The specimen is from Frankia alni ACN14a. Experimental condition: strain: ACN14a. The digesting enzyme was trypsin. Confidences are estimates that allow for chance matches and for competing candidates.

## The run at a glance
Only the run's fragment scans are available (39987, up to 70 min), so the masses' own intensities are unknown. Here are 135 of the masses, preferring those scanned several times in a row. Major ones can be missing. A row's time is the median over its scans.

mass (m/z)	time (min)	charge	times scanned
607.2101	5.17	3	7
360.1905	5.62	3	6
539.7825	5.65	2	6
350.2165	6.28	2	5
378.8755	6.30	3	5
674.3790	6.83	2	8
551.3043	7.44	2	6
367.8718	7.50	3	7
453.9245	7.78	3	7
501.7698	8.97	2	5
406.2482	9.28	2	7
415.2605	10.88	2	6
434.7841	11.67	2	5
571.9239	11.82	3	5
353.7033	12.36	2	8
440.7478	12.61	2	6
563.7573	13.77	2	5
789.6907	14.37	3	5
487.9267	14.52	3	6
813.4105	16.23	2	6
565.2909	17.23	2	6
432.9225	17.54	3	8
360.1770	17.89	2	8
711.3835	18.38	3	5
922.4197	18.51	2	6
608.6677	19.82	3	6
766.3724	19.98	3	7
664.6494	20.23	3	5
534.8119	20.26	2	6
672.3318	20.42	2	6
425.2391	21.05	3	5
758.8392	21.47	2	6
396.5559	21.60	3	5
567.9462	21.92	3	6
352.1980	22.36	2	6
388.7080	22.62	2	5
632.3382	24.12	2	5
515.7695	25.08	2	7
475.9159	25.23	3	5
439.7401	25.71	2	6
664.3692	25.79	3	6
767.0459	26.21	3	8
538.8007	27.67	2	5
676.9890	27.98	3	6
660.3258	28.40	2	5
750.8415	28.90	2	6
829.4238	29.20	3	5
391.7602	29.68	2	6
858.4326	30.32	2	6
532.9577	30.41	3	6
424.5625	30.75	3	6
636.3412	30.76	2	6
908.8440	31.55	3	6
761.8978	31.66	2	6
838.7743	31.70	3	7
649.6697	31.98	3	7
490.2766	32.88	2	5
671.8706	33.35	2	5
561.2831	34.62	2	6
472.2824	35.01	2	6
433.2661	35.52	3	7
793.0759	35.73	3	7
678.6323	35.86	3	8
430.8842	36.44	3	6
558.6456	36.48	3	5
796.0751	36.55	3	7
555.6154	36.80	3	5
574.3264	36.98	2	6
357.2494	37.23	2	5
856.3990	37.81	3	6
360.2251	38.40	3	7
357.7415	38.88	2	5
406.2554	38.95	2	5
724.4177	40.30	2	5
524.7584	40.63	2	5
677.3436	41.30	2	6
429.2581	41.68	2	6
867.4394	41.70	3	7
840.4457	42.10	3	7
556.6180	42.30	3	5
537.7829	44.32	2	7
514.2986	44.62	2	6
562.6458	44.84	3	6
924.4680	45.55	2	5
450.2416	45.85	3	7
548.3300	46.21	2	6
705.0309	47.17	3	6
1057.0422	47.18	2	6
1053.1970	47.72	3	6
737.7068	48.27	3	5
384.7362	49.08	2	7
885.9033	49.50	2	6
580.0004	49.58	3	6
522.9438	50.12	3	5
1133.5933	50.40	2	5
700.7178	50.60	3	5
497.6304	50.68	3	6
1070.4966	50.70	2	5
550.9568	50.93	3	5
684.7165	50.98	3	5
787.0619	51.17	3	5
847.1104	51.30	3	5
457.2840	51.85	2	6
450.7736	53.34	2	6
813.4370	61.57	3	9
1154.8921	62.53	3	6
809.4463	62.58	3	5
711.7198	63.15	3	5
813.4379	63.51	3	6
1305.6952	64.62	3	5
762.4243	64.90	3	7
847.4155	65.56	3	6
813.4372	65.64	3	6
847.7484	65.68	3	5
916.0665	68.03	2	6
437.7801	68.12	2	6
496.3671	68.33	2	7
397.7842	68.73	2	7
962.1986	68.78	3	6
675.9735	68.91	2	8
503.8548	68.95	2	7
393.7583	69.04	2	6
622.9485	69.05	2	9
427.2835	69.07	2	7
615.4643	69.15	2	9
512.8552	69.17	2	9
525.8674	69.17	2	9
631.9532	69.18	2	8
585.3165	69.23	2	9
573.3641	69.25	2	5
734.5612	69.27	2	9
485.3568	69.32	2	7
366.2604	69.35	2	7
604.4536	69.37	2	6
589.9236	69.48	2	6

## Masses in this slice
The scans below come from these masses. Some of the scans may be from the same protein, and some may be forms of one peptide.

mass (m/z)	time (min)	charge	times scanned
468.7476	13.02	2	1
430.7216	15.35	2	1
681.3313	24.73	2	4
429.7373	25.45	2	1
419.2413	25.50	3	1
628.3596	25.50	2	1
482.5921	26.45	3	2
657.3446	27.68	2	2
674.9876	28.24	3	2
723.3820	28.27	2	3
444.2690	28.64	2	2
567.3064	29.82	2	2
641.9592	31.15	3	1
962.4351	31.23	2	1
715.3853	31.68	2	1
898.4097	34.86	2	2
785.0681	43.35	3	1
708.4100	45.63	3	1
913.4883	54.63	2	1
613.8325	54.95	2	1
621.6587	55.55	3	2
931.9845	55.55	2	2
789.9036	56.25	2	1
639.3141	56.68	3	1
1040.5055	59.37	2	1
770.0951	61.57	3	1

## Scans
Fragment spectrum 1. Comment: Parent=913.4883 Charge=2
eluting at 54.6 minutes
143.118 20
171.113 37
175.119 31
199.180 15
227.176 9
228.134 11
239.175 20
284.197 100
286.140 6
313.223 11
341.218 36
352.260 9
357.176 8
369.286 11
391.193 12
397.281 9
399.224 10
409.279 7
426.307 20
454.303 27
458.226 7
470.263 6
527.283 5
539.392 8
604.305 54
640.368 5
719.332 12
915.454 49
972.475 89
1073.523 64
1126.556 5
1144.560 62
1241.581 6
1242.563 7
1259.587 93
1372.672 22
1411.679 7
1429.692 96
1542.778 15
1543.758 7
Fragment matches:
| m/z | ion |
|---|---|
| 143.12 | a2 |
| 171.11 | b2 |
| 175.12 | y1 |
| 199.18 | int IL-CO |
| 227.18 | int IL |
| 284.20 | b3 |
| 286.14 | int GID |
| 357.18 | int GIDA |
| 369.29 | a4 |
| 391.19 | y3 |
| 397.28 | b4 |
| 399.22 | int IGID |
| 426.31 | a5 |
| 454.30 | b5 |
| 604.31 | y5 |
| 719.33 | y6 |
| 915.45 | y8 |
| 972.48 | y9 |
| 1073.52 | y10 |
| 1126.56 | y11-H2O |
| 1144.56 | y11 |
| 1241.58 | y12-H2O |
| 1242.56 | y12-NH3 |
| 1259.59 | y12 |
| 1372.67 | y13 |
| 1411.68 | y14-H2O |
| 1429.69 | y14 |
| 1542.78 | y15 |
Peptide call: GILIGIDATGPVDNVTDR, 99%
Protein: Adenylate kinase (adk, Q0RRQ0)

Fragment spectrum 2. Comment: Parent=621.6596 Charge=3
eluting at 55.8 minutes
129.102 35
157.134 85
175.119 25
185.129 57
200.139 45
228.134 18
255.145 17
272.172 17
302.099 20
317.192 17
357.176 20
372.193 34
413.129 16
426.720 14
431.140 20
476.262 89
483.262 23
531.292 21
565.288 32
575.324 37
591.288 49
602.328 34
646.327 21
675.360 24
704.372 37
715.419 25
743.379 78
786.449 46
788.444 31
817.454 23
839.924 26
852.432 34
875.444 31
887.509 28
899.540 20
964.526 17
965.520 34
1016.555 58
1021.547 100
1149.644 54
Fragment matches:
| m/z | ion |
|---|---|
| 157.13 | a2 |
| 175.12 | y1 |
| 185.13 | b2 |
| 255.15 | y2-NH3 |
| 272.17 | y2 |
| 302.10 | int DDA |
| 431.14 | int AEDD |
| 476.26 | y4 |
| 575.32 | y10++ |
| 591.29 | y5 |
| 704.37 | y6 |
| 817.45 | y7 |
| 839.92 | y15++ |
| 875.44 | y16++ |
| 964.53 | y8 |
| 1021.55 | y9 |
| 1149.64 | y10 |
Peptide call: LAEDDAVKGFLLDGFPR, 99%
Protein: Adenylate kinase (adk, Q0RRQ0)
Further peaks fit a co-eluting peptide: RGPGLEQNLLALAVDAAR (3+), giving y3 317.19, y5 531.29, y6 602.33, y8 786.45, b8 852.43, b9 965.52

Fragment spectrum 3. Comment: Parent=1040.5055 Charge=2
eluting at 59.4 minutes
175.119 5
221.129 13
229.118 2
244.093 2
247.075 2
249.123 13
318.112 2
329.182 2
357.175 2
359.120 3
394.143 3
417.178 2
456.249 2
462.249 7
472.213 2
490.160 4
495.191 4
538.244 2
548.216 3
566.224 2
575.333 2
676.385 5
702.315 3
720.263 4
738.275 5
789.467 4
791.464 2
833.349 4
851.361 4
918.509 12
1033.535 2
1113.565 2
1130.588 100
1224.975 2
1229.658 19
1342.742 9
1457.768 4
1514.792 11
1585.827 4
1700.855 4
Fragment matches:
| m/z | ion |
|---|---|
| 175.12 | y1 |
| 221.13 | a2 |
| 229.12 | int DL |
| 244.09 | int DAG |
| 247.08 | int MD |
| 249.12 | b2 |
| 318.11 | int MDA |
| 357.18 | int AGDL |
| 359.12 | int DAGD |
| 394.14 | int FMD |
| 462.25 | y4 |
| 495.19 | b4 |
| 548.22 | b5-H2O |
| 566.22 | b5 |
| 575.33 | y5 |
| 676.39 | y6 |
| 720.26 | b7-H2O |
| 738.28 | b7 |
| 789.47 | y7 |
| 833.35 | b8-H2O |
| 851.36 | b8 |
| 918.51 | y8 |
| 1033.54 | y9 |
| 1113.57 | y10-NH3 |
| 1130.59 | y10 |
| 1229.66 | y11 |
| 1342.74 | y12 |
| 1457.77 | y13 |
| 1514.79 | y14 |
| 1585.83 | y15 |
| 1700.86 | y16 |
Peptide call: TFMDAGDLVPDEITIGMVR, 99%
Protein: Adenylate kinase (adk, Q0RRQ0)

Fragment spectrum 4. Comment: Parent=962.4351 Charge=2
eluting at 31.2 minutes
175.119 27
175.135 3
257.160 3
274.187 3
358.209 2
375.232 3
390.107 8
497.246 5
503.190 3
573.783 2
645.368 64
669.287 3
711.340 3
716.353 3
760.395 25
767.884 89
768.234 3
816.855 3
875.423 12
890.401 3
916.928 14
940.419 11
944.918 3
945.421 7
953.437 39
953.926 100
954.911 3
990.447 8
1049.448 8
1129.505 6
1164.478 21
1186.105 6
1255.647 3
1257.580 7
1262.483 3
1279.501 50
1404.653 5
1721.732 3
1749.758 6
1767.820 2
Fragment matches:
| m/z | ion |
|---|---|
| 175.12 | y1 |
| 257.16 | y2-NH3 |
| 274.19 | y2 |
| 358.21 | y3-NH3 |
| 375.23 | y3 |
| 390.11 | b4 |
| 503.19 | b5 |
| 573.78 | y10++ |
| 645.37 | y6 |
| 711.34 | y12++ |
| 760.40 | y7 |
| 767.88 | y13++ |
| 875.42 | y8 |
| 953.44 | precursor-H2O++ |
| 953.93 | precursor-NH3++ |
| 990.45 | y9 |
| 1049.45 | b9 |
| 1164.48 | b10 |
| 1257.58 | y11-NH3 |
| 1262.48 | b11-NH3 |
| 1279.50 | b11 |
| 1404.65 | y12-NH3 |
| 1749.76 | b16 |
Peptide call: C(+57.02)GGDLFQRDDDQAATVR, 99%
Protein: Adenylate kinase (adk, Q0RRQ0)

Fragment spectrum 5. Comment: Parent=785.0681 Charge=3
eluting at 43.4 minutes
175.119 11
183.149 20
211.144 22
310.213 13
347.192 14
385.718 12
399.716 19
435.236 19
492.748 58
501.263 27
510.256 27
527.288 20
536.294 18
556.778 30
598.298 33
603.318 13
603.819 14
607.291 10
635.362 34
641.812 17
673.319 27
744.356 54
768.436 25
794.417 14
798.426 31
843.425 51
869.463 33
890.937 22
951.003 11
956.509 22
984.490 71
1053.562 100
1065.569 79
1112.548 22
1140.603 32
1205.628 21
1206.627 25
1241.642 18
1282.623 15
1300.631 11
Fragment matches:
| m/z | ion |
|---|---|
| 183.15 | int PL-CO |
| 211.14 | int PL |
| 310.21 | int PLV |
| 347.19 | y3 |
| 399.72 | b6++ |
| 435.24 | b7++ |
| 492.75 | b8++ |
| 510.26 | y4 |
| 527.29 | y9++ |
| 536.29 | b4 |
| 556.78 | b9++ |
| 598.30 | b10-H2O++ |
| 635.36 | b5 |
| 641.81 | b11-H2O++ |
| 673.32 | y5 |
| 744.36 | y6 |
| 798.43 | b6 |
| 843.43 | y7 |
| 869.46 | b7 |
| 956.51 | y8 |
| 984.49 | b8 |
| 1053.56 | y9 |
| 1112.55 | b9 |
| 1140.60 | y10 |
| 1241.64 | y11 |
| 1282.62 | b11-H2O |
| 1300.63 | b11 |
Peptide call: HRLEVYADQTSPLVAYYAEK, 99%
Protein: Adenylate kinase (adk, Q0RRQ0)

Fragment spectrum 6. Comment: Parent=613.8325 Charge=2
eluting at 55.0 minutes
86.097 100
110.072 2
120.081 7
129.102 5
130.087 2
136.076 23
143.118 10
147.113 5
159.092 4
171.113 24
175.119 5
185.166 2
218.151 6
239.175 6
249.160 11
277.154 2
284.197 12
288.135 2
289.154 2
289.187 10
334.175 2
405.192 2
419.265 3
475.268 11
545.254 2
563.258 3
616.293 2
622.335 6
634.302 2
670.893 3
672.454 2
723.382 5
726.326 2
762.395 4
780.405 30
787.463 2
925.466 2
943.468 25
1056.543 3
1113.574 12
Fragment matches:
| m/z | ion |
|---|---|
| 86.10 | imm L/I |
| 120.08 | imm F |
| 129.10 | y1-H2O |
| 130.09 | y1-NH3 |
| 136.08 | imm Y |
| 143.12 | a2 |
| 147.11 | y1 |
| 159.09 | imm W |
| 171.11 | b2 |
| 218.15 | y2 |
| 249.16 | int LY-CO |
| 277.15 | int LY |
| 284.20 | b3 |
| 289.19 | y3 |
| 334.18 | int GLY |
| 405.19 | int FWA |
| 475.27 | y4 |
| 622.34 | y5 |
| 723.38 | y6 |
| 762.40 | y7-H2O |
| 780.41 | y7 |
| 925.47 | y8-H2O |
| 943.47 | y8 |
| 1056.54 | y9 |
| 1113.57 | y10 |
Peptide call: IGLYGTFWAAK, 99%
Protein: Oxidoreductase, short-chain dehydrogenase/reductase (FRAAL4026, Q0RIK0)

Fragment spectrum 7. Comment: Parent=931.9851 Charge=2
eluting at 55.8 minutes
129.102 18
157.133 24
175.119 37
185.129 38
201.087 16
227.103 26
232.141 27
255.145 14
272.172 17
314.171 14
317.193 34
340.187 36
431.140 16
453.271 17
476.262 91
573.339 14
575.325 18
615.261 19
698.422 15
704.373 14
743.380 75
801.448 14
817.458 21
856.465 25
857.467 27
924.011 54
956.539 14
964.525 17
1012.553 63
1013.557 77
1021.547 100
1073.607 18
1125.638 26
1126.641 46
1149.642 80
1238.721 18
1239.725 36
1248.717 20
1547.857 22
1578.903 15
Same neutral mass as scan 2, in a different charge state and at about the same time. The peaks in common include that scan's y2, y4, y6, y7, y8, y9, y10 and y10++.
Fragment matches:
| m/z | ion |
|---|---|
| 157.13 | a2 |
| 175.12 | y1 |
| 185.13 | b2 |
| 201.09 | int AE |
| 255.15 | y2-NH3 |
| 272.17 | y2 |
| 314.17 | b3 |
| 431.14 | int AEDD |
| 476.26 | y4 |
| 575.33 | y10++ |
| 615.26 | b6 |
| 704.37 | y6 |
| 817.46 | y7 |
| 964.53 | y8 |
| 1021.55 | y9 |
| 1149.64 | y10 |
| 1248.72 | y11 |
Peptide call: LAEDDAVKGFLLDGFPR, 99%
Protein: Adenylate kinase (adk, Q0RRQ0)

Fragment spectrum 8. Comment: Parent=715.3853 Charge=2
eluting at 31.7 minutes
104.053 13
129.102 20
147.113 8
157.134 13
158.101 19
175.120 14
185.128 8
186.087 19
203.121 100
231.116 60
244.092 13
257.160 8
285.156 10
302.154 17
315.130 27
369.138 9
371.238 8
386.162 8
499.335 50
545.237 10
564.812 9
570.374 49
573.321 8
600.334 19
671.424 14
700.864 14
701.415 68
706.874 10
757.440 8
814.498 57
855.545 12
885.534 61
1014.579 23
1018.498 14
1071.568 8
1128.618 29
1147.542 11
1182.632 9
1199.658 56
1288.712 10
Fragment matches:
| m/z | ion |
|---|---|
| 104.05 | imm M |
| 129.10 | y1-H2O |
| 147.11 | y1 |
| 157.13 | int AL-CO |
| 185.13 | int AL |
| 203.12 | a2 |
| 231.12 | b2 |
| 244.09 | int NE |
| 302.15 | b3 |
| 315.13 | int ANE |
| 499.34 | y4 |
| 545.24 | b5 |
| 564.81 | y10++ |
| 570.37 | y5 |
| 600.33 | y11++ |
| 701.42 | y6 |
| 706.87 | precursor-NH3++ |
| 814.50 | y7 |
| 885.53 | y8 |
| 1014.58 | y9 |
| 1128.62 | y10 |
| 1182.63 | y11-NH3 |
| 1199.66 | y11 |
Peptide call: MVANEALMAPVRK, 99%
Protein: Oxidoreductase, short-chain dehydrogenase/reductase (FRAAL4026, Q0RIK0)
Further peaks fit a co-eluting peptide: AGGVEGGMTTGEPLR (2+), giving y1 175.12, b3 186.09, b4 285.16, y10 1018.50, y11 1147.54

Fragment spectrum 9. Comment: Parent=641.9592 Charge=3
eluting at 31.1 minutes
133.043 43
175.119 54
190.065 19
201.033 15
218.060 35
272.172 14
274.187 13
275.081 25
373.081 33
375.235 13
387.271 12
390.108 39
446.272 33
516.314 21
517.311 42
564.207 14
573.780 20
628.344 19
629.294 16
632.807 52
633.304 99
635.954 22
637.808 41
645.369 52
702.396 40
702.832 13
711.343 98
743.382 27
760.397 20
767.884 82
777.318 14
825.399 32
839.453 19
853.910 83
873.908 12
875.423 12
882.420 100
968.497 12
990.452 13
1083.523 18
Same neutral mass as scan 4, in a different charge state and at about the same time. The peaks in common include scan 4's y3, y6, y7, y8, y9, y10++, y12++ and y13++.
Fragment matches:
| m/z | ion |
|---|---|
| 133.04 | a1 |
| 175.12 | y1 |
| 190.07 | a2 |
| 218.06 | b2 |
| 274.19 | y2 |
| 275.08 | b3 |
| 375.24 | y3 |
| 390.11 | b4 |
| 446.27 | y4 |
| 517.31 | y5 |
| 573.78 | y10++ |
| 628.34 | y6-NH3 |
| 629.29 | y11-NH3++ |
| 635.95 | precursor-H2O+++ |
| 637.81 | y11++ |
| 645.37 | y6 |
| 702.83 | y12-NH3++ |
| 711.34 | y12++ |
| 760.40 | y7 |
| 767.88 | y13++ |
| 825.40 | y14++ |
| 853.91 | y15++ |
| 873.91 | y16-NH3++ |
| 875.42 | y8 |
| 882.42 | y16++ |
| 990.45 | y9 |
Peptide call: C(+57.02)GGDLFQRDDDQAATVR, 99%
Protein: Adenylate kinase (adk, Q0RRQ0)

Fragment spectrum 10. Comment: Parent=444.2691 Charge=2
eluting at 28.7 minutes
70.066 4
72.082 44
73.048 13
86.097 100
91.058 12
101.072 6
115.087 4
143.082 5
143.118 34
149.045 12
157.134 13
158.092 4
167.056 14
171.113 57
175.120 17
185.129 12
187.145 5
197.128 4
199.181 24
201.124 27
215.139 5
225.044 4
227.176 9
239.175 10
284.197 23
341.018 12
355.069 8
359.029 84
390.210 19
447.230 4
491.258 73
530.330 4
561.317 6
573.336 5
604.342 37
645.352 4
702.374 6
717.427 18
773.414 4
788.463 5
Fragment matches:
| m/z | ion |
|---|---|
| 72.08 | imm V |
| 86.10 | imm L/I |
| 143.12 | a2 |
| 157.13 | int AL-CO |
| 158.09 | y1-NH3 |
| 171.11 | b2 |
| 175.12 | y1 |
| 185.13 | int AL |
| 187.15 | int IT-CO |
| 197.13 | int IT-H2O |
| 199.18 | int LI-CO |
| 215.14 | int IT |
| 227.18 | int LI |
| 284.20 | b3 |
| 390.21 | y4 |
| 491.26 | y5 |
| 604.34 | y6 |
| 717.43 | y7 |
| 788.46 | y8 |
Peptide call: VALITGGTR, 99%
Protein: Oxidoreductase, short-chain dehydrogenase/reductase (FRAAL4026, Q0RIK0)

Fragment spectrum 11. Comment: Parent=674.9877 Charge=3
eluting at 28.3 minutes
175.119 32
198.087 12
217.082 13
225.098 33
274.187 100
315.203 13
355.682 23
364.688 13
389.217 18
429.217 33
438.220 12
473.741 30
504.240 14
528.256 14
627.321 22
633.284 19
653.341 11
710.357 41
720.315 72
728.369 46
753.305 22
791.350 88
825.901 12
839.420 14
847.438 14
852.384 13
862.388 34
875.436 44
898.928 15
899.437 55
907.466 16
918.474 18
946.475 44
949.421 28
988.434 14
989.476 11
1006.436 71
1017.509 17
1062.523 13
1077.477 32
Fragment matches:
| m/z | ion |
|---|---|
| 175.12 | y1 |
| 217.08 | int SE |
| 274.19 | y2 |
| 355.68 | b7-H2O++ |
| 364.69 | b7++ |
| 389.22 | y3 |
| 429.22 | b8-H2O++ |
| 438.22 | b8++ |
| 473.74 | b9++ |
| 504.24 | y4 |
| 528.26 | b5 |
| 627.32 | b6 |
| 633.28 | y5 |
| 710.36 | b7-H2O |
| 720.32 | y6 |
| 728.37 | b7 |
| 791.35 | y7 |
| 847.44 | a8 |
| 862.39 | y8 |
| 875.44 | b8 |
| 918.47 | a9 |
| 946.48 | b9 |
| 949.42 | y9 |
| 988.43 | y10-H2O |
| 1006.44 | y10 |
| 1017.51 | b10 |
| 1077.48 | y11 |
Peptide call: ARGENVTFAAGSAASEDDVR, 99%
Protein: Oxidoreductase, short-chain dehydrogenase/reductase (FRAAL4026, Q0RIK0)

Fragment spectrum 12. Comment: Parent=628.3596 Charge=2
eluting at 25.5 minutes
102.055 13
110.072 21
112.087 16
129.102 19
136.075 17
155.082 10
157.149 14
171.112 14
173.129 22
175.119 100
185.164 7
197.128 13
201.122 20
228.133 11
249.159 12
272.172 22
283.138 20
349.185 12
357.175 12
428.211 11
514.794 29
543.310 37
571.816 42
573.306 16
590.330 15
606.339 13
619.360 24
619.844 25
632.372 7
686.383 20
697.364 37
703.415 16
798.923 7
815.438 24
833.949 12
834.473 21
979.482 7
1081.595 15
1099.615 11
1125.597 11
Fragment matches:
| m/z | ion |
|---|---|
| 102.06 | imm E |
| 112.09 | imm R-NH3 |
| 155.08 | int GP |
| 171.11 | b2 |
| 175.12 | y1 |
| 197.13 | int PV |
| 228.13 | b3 |
| 514.79 | y9++ |
| 543.31 | y10++ |
| 571.82 | y11++ |
| 573.31 | y5-NH3 |
| 590.33 | y5 |
| 619.36 | precursor-H2O++ |
| 619.84 | precursor-NH3++ |
| 686.38 | y6-NH3 |
| 703.42 | y6 |
| 815.44 | y7-NH3 |
| 1081.60 | b11 |
| 1125.60 | y11-NH3 |
Peptide call: IGGPVEITTGRR, 99%
Protein: Precorrin-6A synthase [deacetylating] (FRAAL2802, Q0RM06)

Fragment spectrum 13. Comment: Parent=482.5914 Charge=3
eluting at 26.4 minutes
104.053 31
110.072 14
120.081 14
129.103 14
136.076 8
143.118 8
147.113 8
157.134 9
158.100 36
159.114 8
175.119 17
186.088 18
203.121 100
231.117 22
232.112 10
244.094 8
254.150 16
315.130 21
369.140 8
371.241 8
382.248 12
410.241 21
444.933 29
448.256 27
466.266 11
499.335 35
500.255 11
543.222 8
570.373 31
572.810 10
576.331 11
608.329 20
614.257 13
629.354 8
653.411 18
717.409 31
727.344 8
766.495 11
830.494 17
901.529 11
Relative to scan 8, the neutral mass is about 16.00 Da heavier. Recurring here: that scan's b2, y1, y4 and y5. Moved by the same mass, divided by the ion's charge: that scan's y6 to 717.41, y7 to 830.49, y8 to 901.53, y10++ to 572.81, y11++ to 608.33.
Fragment matches:
| m/z | ion |
|---|---|
| 104.05 | imm M |
| 129.10 | y1-H2O |
| 147.11 | y1 |
| 186.09 | int AN |
| 203.12 | a2 |
| 231.12 | b2 |
| 244.09 | int NE |
| 315.13 | int ANE |
| 499.34 | y4 |
| 570.37 | y5 |
| 572.81 | y10++ |
| 576.33 | y11-CH4SO++ |
| 608.33 | y11++ |
| 653.41 | y6-CH4SO |
| 717.41 | y6 |
| 766.50 | y7-CH4SO |
| 830.49 | y7 |
| 901.53 | y8 |
Peptide call: MVANEALM(+15.99)APVRK, 99%
Protein: Oxidoreductase, short-chain dehydrogenase/reductase (FRAAL4026, Q0RIK0)

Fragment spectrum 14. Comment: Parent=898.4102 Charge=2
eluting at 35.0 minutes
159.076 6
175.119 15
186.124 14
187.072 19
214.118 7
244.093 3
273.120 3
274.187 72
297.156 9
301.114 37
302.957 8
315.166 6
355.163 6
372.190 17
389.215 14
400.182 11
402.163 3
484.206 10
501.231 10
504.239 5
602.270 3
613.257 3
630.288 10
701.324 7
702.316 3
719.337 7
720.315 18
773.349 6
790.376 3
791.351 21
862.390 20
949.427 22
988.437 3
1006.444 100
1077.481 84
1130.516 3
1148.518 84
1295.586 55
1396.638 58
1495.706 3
Against scan 11, this peptide measures about 227.14 Da lighter. Shared peaks include scan 11's y3, y4, y6, y7, y8, y9, y10 and y11. Shifted by that mass: scan 11's b5 to 301.11 (b3 here), b6 to 400.18 (b4 here), b7 to 501.23 (b5 here), b9 to 719.34 (b7 here), b10 to 790.38 (b8 here).
Fragment matches:
| m/z | ion |
|---|---|
| 159.08 | a2 |
| 175.12 | y1 |
| 186.12 | int NV-CO |
| 187.07 | b2 |
| 214.12 | int NV |
| 244.09 | int EN |
| 273.12 | a3 |
| 274.19 | y2 |
| 297.16 | int NVT-H2O |
| 301.11 | b3 |
| 315.17 | int NVT |
| 372.19 | y3-NH3 |
| 389.22 | y3 |
| 400.18 | b4 |
| 484.21 | b5-NH3 |
| 501.23 | b5 |
| 504.24 | y4 |
| 630.29 | b6-H2O |
| 701.32 | b7-H2O |
| 702.32 | b7-NH3 |
| 719.34 | b7 |
| 720.32 | y6 |
| 773.35 | b8-NH3 |
| 790.38 | b8 |
| 791.35 | y7 |
| 862.39 | y8 |
| 949.43 | y9 |
| 988.44 | b11-NH3 |
| 1006.44 | y10 |
| 1077.48 | y11 |
| 1130.52 | y12-H2O |
| 1148.52 | y12 |
| 1295.59 | y13 |
| 1396.64 | y14 |
| 1495.71 | y15 |
Peptide call: GENVTFAAGSAASEDDVR, 99%
Protein: Oxidoreductase, short-chain dehydrogenase/reductase (FRAAL4026, Q0RIK0)

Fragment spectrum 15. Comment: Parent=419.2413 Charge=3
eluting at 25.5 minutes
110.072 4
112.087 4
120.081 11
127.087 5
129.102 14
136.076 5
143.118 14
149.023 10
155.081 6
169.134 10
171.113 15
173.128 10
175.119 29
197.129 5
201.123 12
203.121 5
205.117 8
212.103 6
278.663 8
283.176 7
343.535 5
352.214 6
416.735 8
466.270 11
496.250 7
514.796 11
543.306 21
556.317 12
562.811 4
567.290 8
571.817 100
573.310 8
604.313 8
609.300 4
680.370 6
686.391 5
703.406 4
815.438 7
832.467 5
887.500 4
The same neutral mass as scan 12, in a different charge state and at about the same time. Recurring here: that scan's b2, y1, y9++, y10++ and y11++.
Fragment matches:
| m/z | ion |
|---|---|
| 112.09 | imm R-NH3 |
| 127.09 | int GP-CO |
| 143.12 | a2 |
| 155.08 | int GP |
| 169.13 | int PV-CO |
| 171.11 | b2 |
| 175.12 | y1 |
| 197.13 | int PV |
| 212.10 | int GGP |
| 343.54 | y9+++ |
| 352.21 | y6++ |
| 416.74 | y7++ |
| 466.27 | y8++ |
| 514.80 | y9++ |
| 543.31 | y10++ |
| 562.81 | y11-H2O++ |
| 571.82 | y11++ |
| 573.31 | y5-NH3 |
| 686.39 | y6-NH3 |
| 815.44 | y7-NH3 |
| 832.47 | y7 |
Peptide call: IGGPVEITTGRR, 99%
Protein: Precorrin-6A synthase [deacetylating] (FRAAL2802, Q0RM06)

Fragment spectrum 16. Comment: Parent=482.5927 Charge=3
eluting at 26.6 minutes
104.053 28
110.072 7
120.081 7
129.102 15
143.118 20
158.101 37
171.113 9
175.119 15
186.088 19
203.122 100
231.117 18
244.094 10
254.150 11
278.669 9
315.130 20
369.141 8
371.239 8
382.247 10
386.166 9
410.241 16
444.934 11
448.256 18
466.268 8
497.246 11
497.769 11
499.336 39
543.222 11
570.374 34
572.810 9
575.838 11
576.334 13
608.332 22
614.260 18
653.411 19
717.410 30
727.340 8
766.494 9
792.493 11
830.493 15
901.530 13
The same precursor as scan 13 and at about the same time. The peaks in common include that scan's b2, y4, y5, y6, y7, y8, y10++ and y11++.
Fragment matches:
| m/z | ion |
|---|---|
| 104.05 | imm M |
| 129.10 | y1-H2O |
| 143.12 | int VA-CO |
| 171.11 | int VA |
| 186.09 | int AN |
| 203.12 | a2 |
| 231.12 | b2 |
| 244.09 | int NE |
| 315.13 | int ANE |
| 386.17 | int ANEA |
| 499.34 | y4 |
| 570.37 | y5 |
| 572.81 | y10++ |
| 576.33 | y11-CH4SO++ |
| 608.33 | y11++ |
| 653.41 | y6-CH4SO |
| 717.41 | y6 |
| 766.49 | y7-CH4SO |
| 830.49 | y7 |
| 901.53 | y8 |
Peptide call: MVANEALM(+15.99)APVRK, 99%
Protein: Oxidoreductase, short-chain dehydrogenase/reductase (FRAAL4026, Q0RIK0)

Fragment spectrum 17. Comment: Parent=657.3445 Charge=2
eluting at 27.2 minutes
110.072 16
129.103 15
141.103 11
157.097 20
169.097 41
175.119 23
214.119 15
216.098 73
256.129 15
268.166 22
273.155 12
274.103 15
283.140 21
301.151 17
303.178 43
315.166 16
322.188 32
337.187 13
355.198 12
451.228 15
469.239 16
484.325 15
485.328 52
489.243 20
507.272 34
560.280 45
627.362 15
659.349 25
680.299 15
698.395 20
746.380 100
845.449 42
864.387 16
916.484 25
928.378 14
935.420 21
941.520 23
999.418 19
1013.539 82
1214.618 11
Fragment matches:
| m/z | ion |
|---|---|
| 129.10 | a2 |
| 141.10 | int PA-CO |
| 157.10 | b2 |
| 169.10 | int PA |
| 214.12 | b3 |
| 256.13 | int SPA |
| 268.17 | int PAV |
| 273.16 | a4 |
| 283.14 | b4-H2O |
| 301.15 | b4 |
| 303.18 | y3 |
| 355.20 | int SPAV |
| 451.23 | b6-H2O |
| 469.24 | b6 |
| 489.24 | y5 |
| 507.27 | y11++ |
| 560.28 | y6 |
| 659.35 | y7 |
| 746.38 | y8 |
| 845.45 | y9 |
| 916.48 | y10 |
| 1013.54 | y11 |
| 1214.62 | y14 |
Peptide call: VGGSPAVSVAADGRA, 99%
Protein: Glycosyl transferase (FRAAL1252, Q0RRA7)
Further peaks fit a co-eluting peptide: TNVATM(+15.99)GADDFR (2+), giving y1 175.12, b2 216.10, b3 315.17, y2 322.19, y6 680.30, y8 928.38, y9 999.42

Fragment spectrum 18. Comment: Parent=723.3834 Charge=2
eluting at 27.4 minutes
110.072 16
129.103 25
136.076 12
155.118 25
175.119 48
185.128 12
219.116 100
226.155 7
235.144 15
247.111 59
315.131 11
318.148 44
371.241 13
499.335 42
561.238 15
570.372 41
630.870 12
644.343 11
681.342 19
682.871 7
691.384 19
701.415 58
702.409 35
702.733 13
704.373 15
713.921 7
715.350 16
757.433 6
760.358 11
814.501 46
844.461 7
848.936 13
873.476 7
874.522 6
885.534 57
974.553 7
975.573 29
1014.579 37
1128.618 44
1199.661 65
Compared with scan 8, the neutral mass is about 16.00 Da heavier. Shared peaks include scan 8's y4, y5, y6, y7, y8, y9, y10 and y11. Moved by the same mass: that scan's b2 to 247.11, b3 to 318.15, b5 to 561.24.
Fragment matches:
| m/z | ion |
|---|---|
| 129.10 | y1-H2O |
| 185.13 | int AL |
| 219.12 | a2 |
| 247.11 | b2 |
| 315.13 | int ANE |
| 318.15 | b3 |
| 499.34 | y4 |
| 561.24 | b5 |
| 570.37 | y5 |
| 691.38 | precursor-CH4SO++ |
| 701.42 | y6 |
| 814.50 | y7 |
| 885.53 | y8 |
| 1014.58 | y9 |
| 1128.62 | y10 |
| 1199.66 | y11 |
Peptide call: M(+15.99)VANEALMAPVRK, 99%
Protein: Oxidoreductase, short-chain dehydrogenase/reductase (FRAAL4026, Q0RIK0)

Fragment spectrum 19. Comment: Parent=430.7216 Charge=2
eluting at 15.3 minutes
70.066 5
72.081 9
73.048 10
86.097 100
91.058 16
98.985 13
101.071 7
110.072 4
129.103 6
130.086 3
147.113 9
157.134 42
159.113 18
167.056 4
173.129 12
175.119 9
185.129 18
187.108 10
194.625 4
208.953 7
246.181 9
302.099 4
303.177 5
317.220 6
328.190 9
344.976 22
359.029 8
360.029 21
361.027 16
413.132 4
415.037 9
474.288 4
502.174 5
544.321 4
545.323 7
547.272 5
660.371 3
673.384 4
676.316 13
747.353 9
Fragment matches:
| m/z | ion |
|---|---|
| 72.08 | imm V |
| 86.10 | imm L/I |
| 129.10 | y1-H2O |
| 130.09 | y1-NH3 |
| 147.11 | y1 |
| 157.13 | a2 |
| 185.13 | b2 |
| 246.18 | y2 |
| 302.10 | int DDA |
| 317.22 | y3 |
| 547.27 | y5 |
| 676.32 | y6 |
| 747.35 | y7 |
Peptide call: LAEDDAVK, 99%
Protein: Adenylate kinase (adk, Q0RRQ0)

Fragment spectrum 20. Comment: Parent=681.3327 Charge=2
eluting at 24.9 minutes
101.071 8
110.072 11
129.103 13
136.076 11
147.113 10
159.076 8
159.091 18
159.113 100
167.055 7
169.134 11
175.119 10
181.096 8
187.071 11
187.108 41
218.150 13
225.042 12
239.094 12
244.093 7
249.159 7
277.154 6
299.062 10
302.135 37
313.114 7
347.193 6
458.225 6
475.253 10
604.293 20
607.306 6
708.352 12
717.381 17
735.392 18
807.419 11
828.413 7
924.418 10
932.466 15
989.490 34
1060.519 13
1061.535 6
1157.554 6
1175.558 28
Fragment matches:
| m/z | ion |
|---|---|
| 101.07 | imm Q |
| 129.10 | y1-H2O |
| 147.11 | y1 |
| 159.08 | int DA-CO |
| 159.11 | a2 |
| 187.07 | int DA |
| 187.11 | b2 |
| 218.15 | y2 |
| 244.09 | int DAG |
| 302.14 | b3 |
| 347.19 | y3 |
| 458.23 | y4-NH3 |
| 475.25 | y4 |
| 604.29 | y5 |
| 717.38 | y6 |
| 828.41 | y7-NH3 |
| 932.47 | y8 |
| 989.49 | y9 |
| 1060.52 | y10 |
| 1157.55 | y11-H2O |
| 1175.56 | y11 |
Peptide call: SVDAGSQIEQEAK, 99%
Protein: Oxidoreductase, short-chain dehydrogenase/reductase (FRAAL4026, Q0RIK0)

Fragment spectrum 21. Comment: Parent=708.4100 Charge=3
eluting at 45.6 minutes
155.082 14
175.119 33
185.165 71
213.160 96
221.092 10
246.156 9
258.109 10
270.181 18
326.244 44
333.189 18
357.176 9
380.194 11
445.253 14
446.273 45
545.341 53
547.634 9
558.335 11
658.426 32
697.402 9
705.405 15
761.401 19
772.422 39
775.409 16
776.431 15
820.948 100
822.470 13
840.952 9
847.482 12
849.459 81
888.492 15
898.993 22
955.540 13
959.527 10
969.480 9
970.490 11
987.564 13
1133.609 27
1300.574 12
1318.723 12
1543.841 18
Fragment matches:
| m/z | ion |
|---|---|
| 155.08 | int GP |
| 175.12 | y1 |
| 185.17 | a2 |
| 213.16 | b2 |
| 246.16 | y2 |
| 270.18 | int LVG |
| 326.24 | b3 |
| 380.19 | int PPGAG |
| 445.25 | y4 |
| 558.34 | y5 |
| 658.43 | b7-H2O |
| 705.41 | y6 |
| 772.42 | y16++ |
| 820.95 | y17++ |
| 840.95 | y18-NH3++ |
| 847.48 | y8 |
| 849.46 | y18++ |
| 898.99 | y19++ |
| 955.54 | y20++ |
| 1133.61 | y11 |
| 1318.72 | y13 |
| 1543.84 | y16 |
Peptide call: LVLVGPPGAGKGTQAAFIAQAR via the M+1 peak, 99%
Protein: Adenylate kinase (adk, Q0RRQ0)

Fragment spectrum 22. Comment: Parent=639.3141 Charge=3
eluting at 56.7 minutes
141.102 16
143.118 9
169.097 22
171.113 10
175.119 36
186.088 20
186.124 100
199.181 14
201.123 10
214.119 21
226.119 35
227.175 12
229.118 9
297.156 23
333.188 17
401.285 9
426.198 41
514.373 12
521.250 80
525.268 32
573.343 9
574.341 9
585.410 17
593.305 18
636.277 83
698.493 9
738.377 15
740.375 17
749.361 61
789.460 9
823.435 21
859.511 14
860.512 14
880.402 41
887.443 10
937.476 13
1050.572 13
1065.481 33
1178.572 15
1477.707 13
Fragment matches:
| m/z | ion |
|---|---|
| 143.12 | int LG-CO |
| 171.11 | int LG |
| 175.12 | y1 |
| 186.09 | int GQ |
| 186.12 | a2 |
| 201.12 | int EV-CO |
| 214.12 | b2 |
| 226.12 | int PQ |
| 229.12 | int EV |
| 297.16 | int PQA |
| 333.19 | y3 |
| 426.20 | int PQAE |
| 521.25 | y5 |
| 525.27 | int PQAEV |
| 636.28 | y6 |
| 738.38 | b7 |
| 749.36 | y7 |
| 880.40 | y8 |
| 1065.48 | y10 |
| 1178.57 | y11 |
| 1477.71 | y14 |
Peptide call: NVPQAEVLGQMLDGMGTR, 99%
Protein: Adenylate kinase (adk, Q0RRQ0)

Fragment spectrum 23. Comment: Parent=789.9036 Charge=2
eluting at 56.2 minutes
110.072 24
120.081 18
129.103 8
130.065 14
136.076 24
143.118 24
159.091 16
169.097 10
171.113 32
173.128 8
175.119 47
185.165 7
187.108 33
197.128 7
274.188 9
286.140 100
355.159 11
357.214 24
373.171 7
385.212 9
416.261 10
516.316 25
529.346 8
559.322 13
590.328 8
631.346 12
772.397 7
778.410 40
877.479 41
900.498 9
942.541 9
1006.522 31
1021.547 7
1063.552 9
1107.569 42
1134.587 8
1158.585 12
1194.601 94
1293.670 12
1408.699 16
Fragment matches:
| m/z | ion |
|---|---|
| 120.08 | imm F |
| 143.12 | a2 |
| 169.10 | int VS-H2O |
| 171.11 | b2 |
| 175.12 | y1 |
| 187.11 | int VS |
| 274.19 | y2 |
| 286.14 | b3 |
| 357.21 | a4 |
| 373.17 | int ADVS |
| 385.21 | b4 |
| 516.32 | y4 |
| 631.35 | y5 |
| 778.41 | y6 |
| 877.48 | y7 |
| 1006.52 | y8 |
| 1107.57 | y9 |
| 1194.60 | y10 |
| 1293.67 | y11 |
| 1408.70 | y12 |
Peptide call: VADVSTEVFDEIVR, 99%
Protein: Oxidoreductase, short-chain dehydrogenase/reductase (FRAAL4026, Q0RIK0)

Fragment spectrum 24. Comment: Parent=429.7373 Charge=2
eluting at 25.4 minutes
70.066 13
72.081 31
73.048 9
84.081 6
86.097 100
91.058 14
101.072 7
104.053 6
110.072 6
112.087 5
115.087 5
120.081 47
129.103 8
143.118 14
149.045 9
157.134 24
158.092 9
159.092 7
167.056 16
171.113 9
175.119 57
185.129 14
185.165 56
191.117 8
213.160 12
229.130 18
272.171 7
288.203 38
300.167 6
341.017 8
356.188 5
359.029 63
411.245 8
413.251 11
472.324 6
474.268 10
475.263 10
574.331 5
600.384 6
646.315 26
Fragment matches:
| m/z | ion |
|---|---|
| 72.08 | imm V |
| 86.10 | imm L/I |
| 112.09 | imm R-NH3 |
| 158.09 | y1-NH3 |
| 175.12 | y1 |
| 185.17 | a2 |
| 213.16 | b2 |
| 288.20 | y2 |
| 474.27 | y4 |
| 646.32 | y6 |
Peptide call: IVGDADLR, 99%
Protein: Glycosyl transferase (FRAAL1252, Q0RRA7)

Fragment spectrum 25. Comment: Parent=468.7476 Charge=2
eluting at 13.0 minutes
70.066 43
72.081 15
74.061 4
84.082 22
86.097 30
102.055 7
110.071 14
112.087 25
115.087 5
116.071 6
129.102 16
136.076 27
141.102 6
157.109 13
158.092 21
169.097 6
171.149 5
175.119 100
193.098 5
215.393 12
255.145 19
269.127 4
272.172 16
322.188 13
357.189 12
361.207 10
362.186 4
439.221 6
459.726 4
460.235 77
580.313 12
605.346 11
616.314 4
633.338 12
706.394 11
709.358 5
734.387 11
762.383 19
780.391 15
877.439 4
Fragment matches:
| m/z | ion |
|---|---|
| 86.10 | imm L/I |
| 102.06 | imm E |
| 112.09 | imm R-NH3 |
| 136.08 | imm Y |
| 157.11 | y1-H2O |
| 158.09 | y1-NH3 |
| 175.12 | y1 |
| 357.19 | b3 |
| 460.24 | precursor-NH3++ |
| 580.31 | y4 |
| 605.35 | a5 |
| 616.31 | b5-NH3 |
| 633.34 | b5 |
| 709.36 | y5 |
| 734.39 | a6 |
| 762.38 | b6 |
| 780.39 | y6 |
Peptide call: RAELYER, 99%
Protein: Precorrin-6A synthase [deacetylating] (FRAAL2802, Q0RM06)

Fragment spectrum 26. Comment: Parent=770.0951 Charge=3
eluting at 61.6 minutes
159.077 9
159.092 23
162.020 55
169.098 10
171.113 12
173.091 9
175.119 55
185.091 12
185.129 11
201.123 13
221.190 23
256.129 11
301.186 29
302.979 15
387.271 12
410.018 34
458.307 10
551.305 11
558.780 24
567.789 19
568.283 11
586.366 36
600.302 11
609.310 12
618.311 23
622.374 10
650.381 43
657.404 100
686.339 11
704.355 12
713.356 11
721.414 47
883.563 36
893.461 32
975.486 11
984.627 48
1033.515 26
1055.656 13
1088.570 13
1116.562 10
Fragment matches: none made
Peptide call: unidentified

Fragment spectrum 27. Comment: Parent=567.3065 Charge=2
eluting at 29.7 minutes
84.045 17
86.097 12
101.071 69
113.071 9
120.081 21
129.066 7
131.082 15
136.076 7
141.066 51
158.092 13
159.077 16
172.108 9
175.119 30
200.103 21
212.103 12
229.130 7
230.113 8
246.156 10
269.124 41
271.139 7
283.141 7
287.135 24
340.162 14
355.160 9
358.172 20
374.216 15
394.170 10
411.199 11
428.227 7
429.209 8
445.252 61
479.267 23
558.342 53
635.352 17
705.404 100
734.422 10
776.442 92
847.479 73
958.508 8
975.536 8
Fragment matches:
| m/z | ion |
|---|---|
| 84.05 | imm Q-NH3 |
| 86.10 | imm L/I |
| 101.07 | imm Q |
| 120.08 | imm F |
| 131.08 | a2 |
| 141.07 | b2-H2O |
| 158.09 | y1-NH3 |
| 159.08 | b2 |
| 172.11 | int QA-CO |
| 175.12 | y1 |
| 200.10 | int QA |
| 212.10 | int TQ-H2O |
| 229.13 | y2-NH3 |
| 230.11 | int TQ |
| 246.16 | y2 |
| 269.12 | b3-H2O |
| 271.14 | int QAA |
| 287.14 | b3 |
| 340.16 | b4-H2O |
| 358.17 | b4 |
| 374.22 | y3 |
| 411.20 | b5-H2O |
| 428.23 | y4-NH3 |
| 429.21 | b5 |
| 445.25 | y4 |
| 558.34 | y5 |
| 705.40 | y6 |
| 776.44 | y7 |
| 847.48 | y8 |
| 958.51 | y9-NH3 |
| 975.54 | y9 |
Peptide call: GTQAAFIAQAR, 99%
Protein: Adenylate kinase (adk, Q0RRQ0)

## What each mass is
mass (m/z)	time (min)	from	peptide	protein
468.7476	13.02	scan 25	RAELYER	Precorrin-6A synthase [deacetylating] (Q0RM06)
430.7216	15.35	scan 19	LAEDDAVK	adk
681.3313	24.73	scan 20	SVDAGSQIEQEAK	Oxidoreductase, short-chain dehydrogenase/reductase (Q0RIK0)
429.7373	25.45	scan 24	IVGDADLR	Glycosyl transferase (Q0RRA7)
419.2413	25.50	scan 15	IGGPVEITTGRR	Precorrin-6A synthase [deacetylating] (Q0RM06)
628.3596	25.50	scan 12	IGGPVEITTGRR	Precorrin-6A synthase [deacetylating] (Q0RM06)
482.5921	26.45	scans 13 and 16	MVANEALM(+15.99)APVRK	Oxidoreductase, short-chain dehydrogenase/reductase (Q0RIK0)
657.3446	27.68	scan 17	VGGSPAVSVAADGRA	Glycosyl transferase (Q0RRA7)
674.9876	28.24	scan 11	ARGENVTFAAGSAASEDDVR	Oxidoreductase, short-chain dehydrogenase/reductase (Q0RIK0)
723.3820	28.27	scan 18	M(+15.99)VANEALMAPVRK	Oxidoreductase, short-chain dehydrogenase/reductase (Q0RIK0)
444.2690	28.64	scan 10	VALITGGTR	Oxidoreductase, short-chain dehydrogenase/reductase (Q0RIK0)
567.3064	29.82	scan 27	GTQAAFIAQAR	adk
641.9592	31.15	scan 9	C(+57.02)GGDLFQRDDDQAATVR	adk
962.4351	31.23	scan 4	C(+57.02)GGDLFQRDDDQAATVR	adk
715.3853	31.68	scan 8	MVANEALMAPVRK	Oxidoreductase, short-chain dehydrogenase/reductase (Q0RIK0)
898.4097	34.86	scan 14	GENVTFAAGSAASEDDVR	Oxidoreductase, short-chain dehydrogenase/reductase (Q0RIK0)
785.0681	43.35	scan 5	HRLEVYADQTSPLVAYYAEK	adk
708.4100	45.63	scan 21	LVLVGPPGAGKGTQAAFIAQAR via the M+1 peak	adk
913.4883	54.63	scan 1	GILIGIDATGPVDNVTDR	adk
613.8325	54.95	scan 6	IGLYGTFWAAK	Oxidoreductase, short-chain dehydrogenase/reductase (Q0RIK0)
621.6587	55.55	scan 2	LAEDDAVKGFLLDGFPR	adk
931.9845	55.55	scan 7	LAEDDAVKGFLLDGFPR	adk
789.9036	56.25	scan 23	VADVSTEVFDEIVR	Oxidoreductase, short-chain dehydrogenase/reductase (Q0RIK0)
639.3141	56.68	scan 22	NVPQAEVLGQMLDGMGTR	adk
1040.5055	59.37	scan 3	TFMDAGDLVPDEITIGMVR	adk
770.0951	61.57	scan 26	unlabelled	-

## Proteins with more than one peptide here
- Scans 1, 2, 3, 4, 5, 7, 9, 19, 21, 22 and 27: 9 peptides of Adenylate kinase (adk, Q0RRQ0). These scans cover residues 3-24, 51-69, 72-106 and 153-207 of its 217 residues.
- Scans 6, 8, 10, 11, 13, 14, 16, 18, 20 and 23: 7 peptides of Oxidoreductase, short-chain dehydrogenase/reductase (FRAAL4026, Q0RIK0). These scans cover residues 10-18, 41-73, 108-132 and 207-219 of its 275 residues.
- Scans 12, 15 and 25: 2 peptides of Precorrin-6A synthase [deacetylating] (FRAAL2802, Q0RM06). These scans cover residues 86-92 and 158-169 of its 277 residues.
- Scans 17 and 24: 2 peptides of Glycosyl transferase (FRAAL1252, Q0RRA7). These scans cover residues 435-442 and 472-486 of its 486 residues.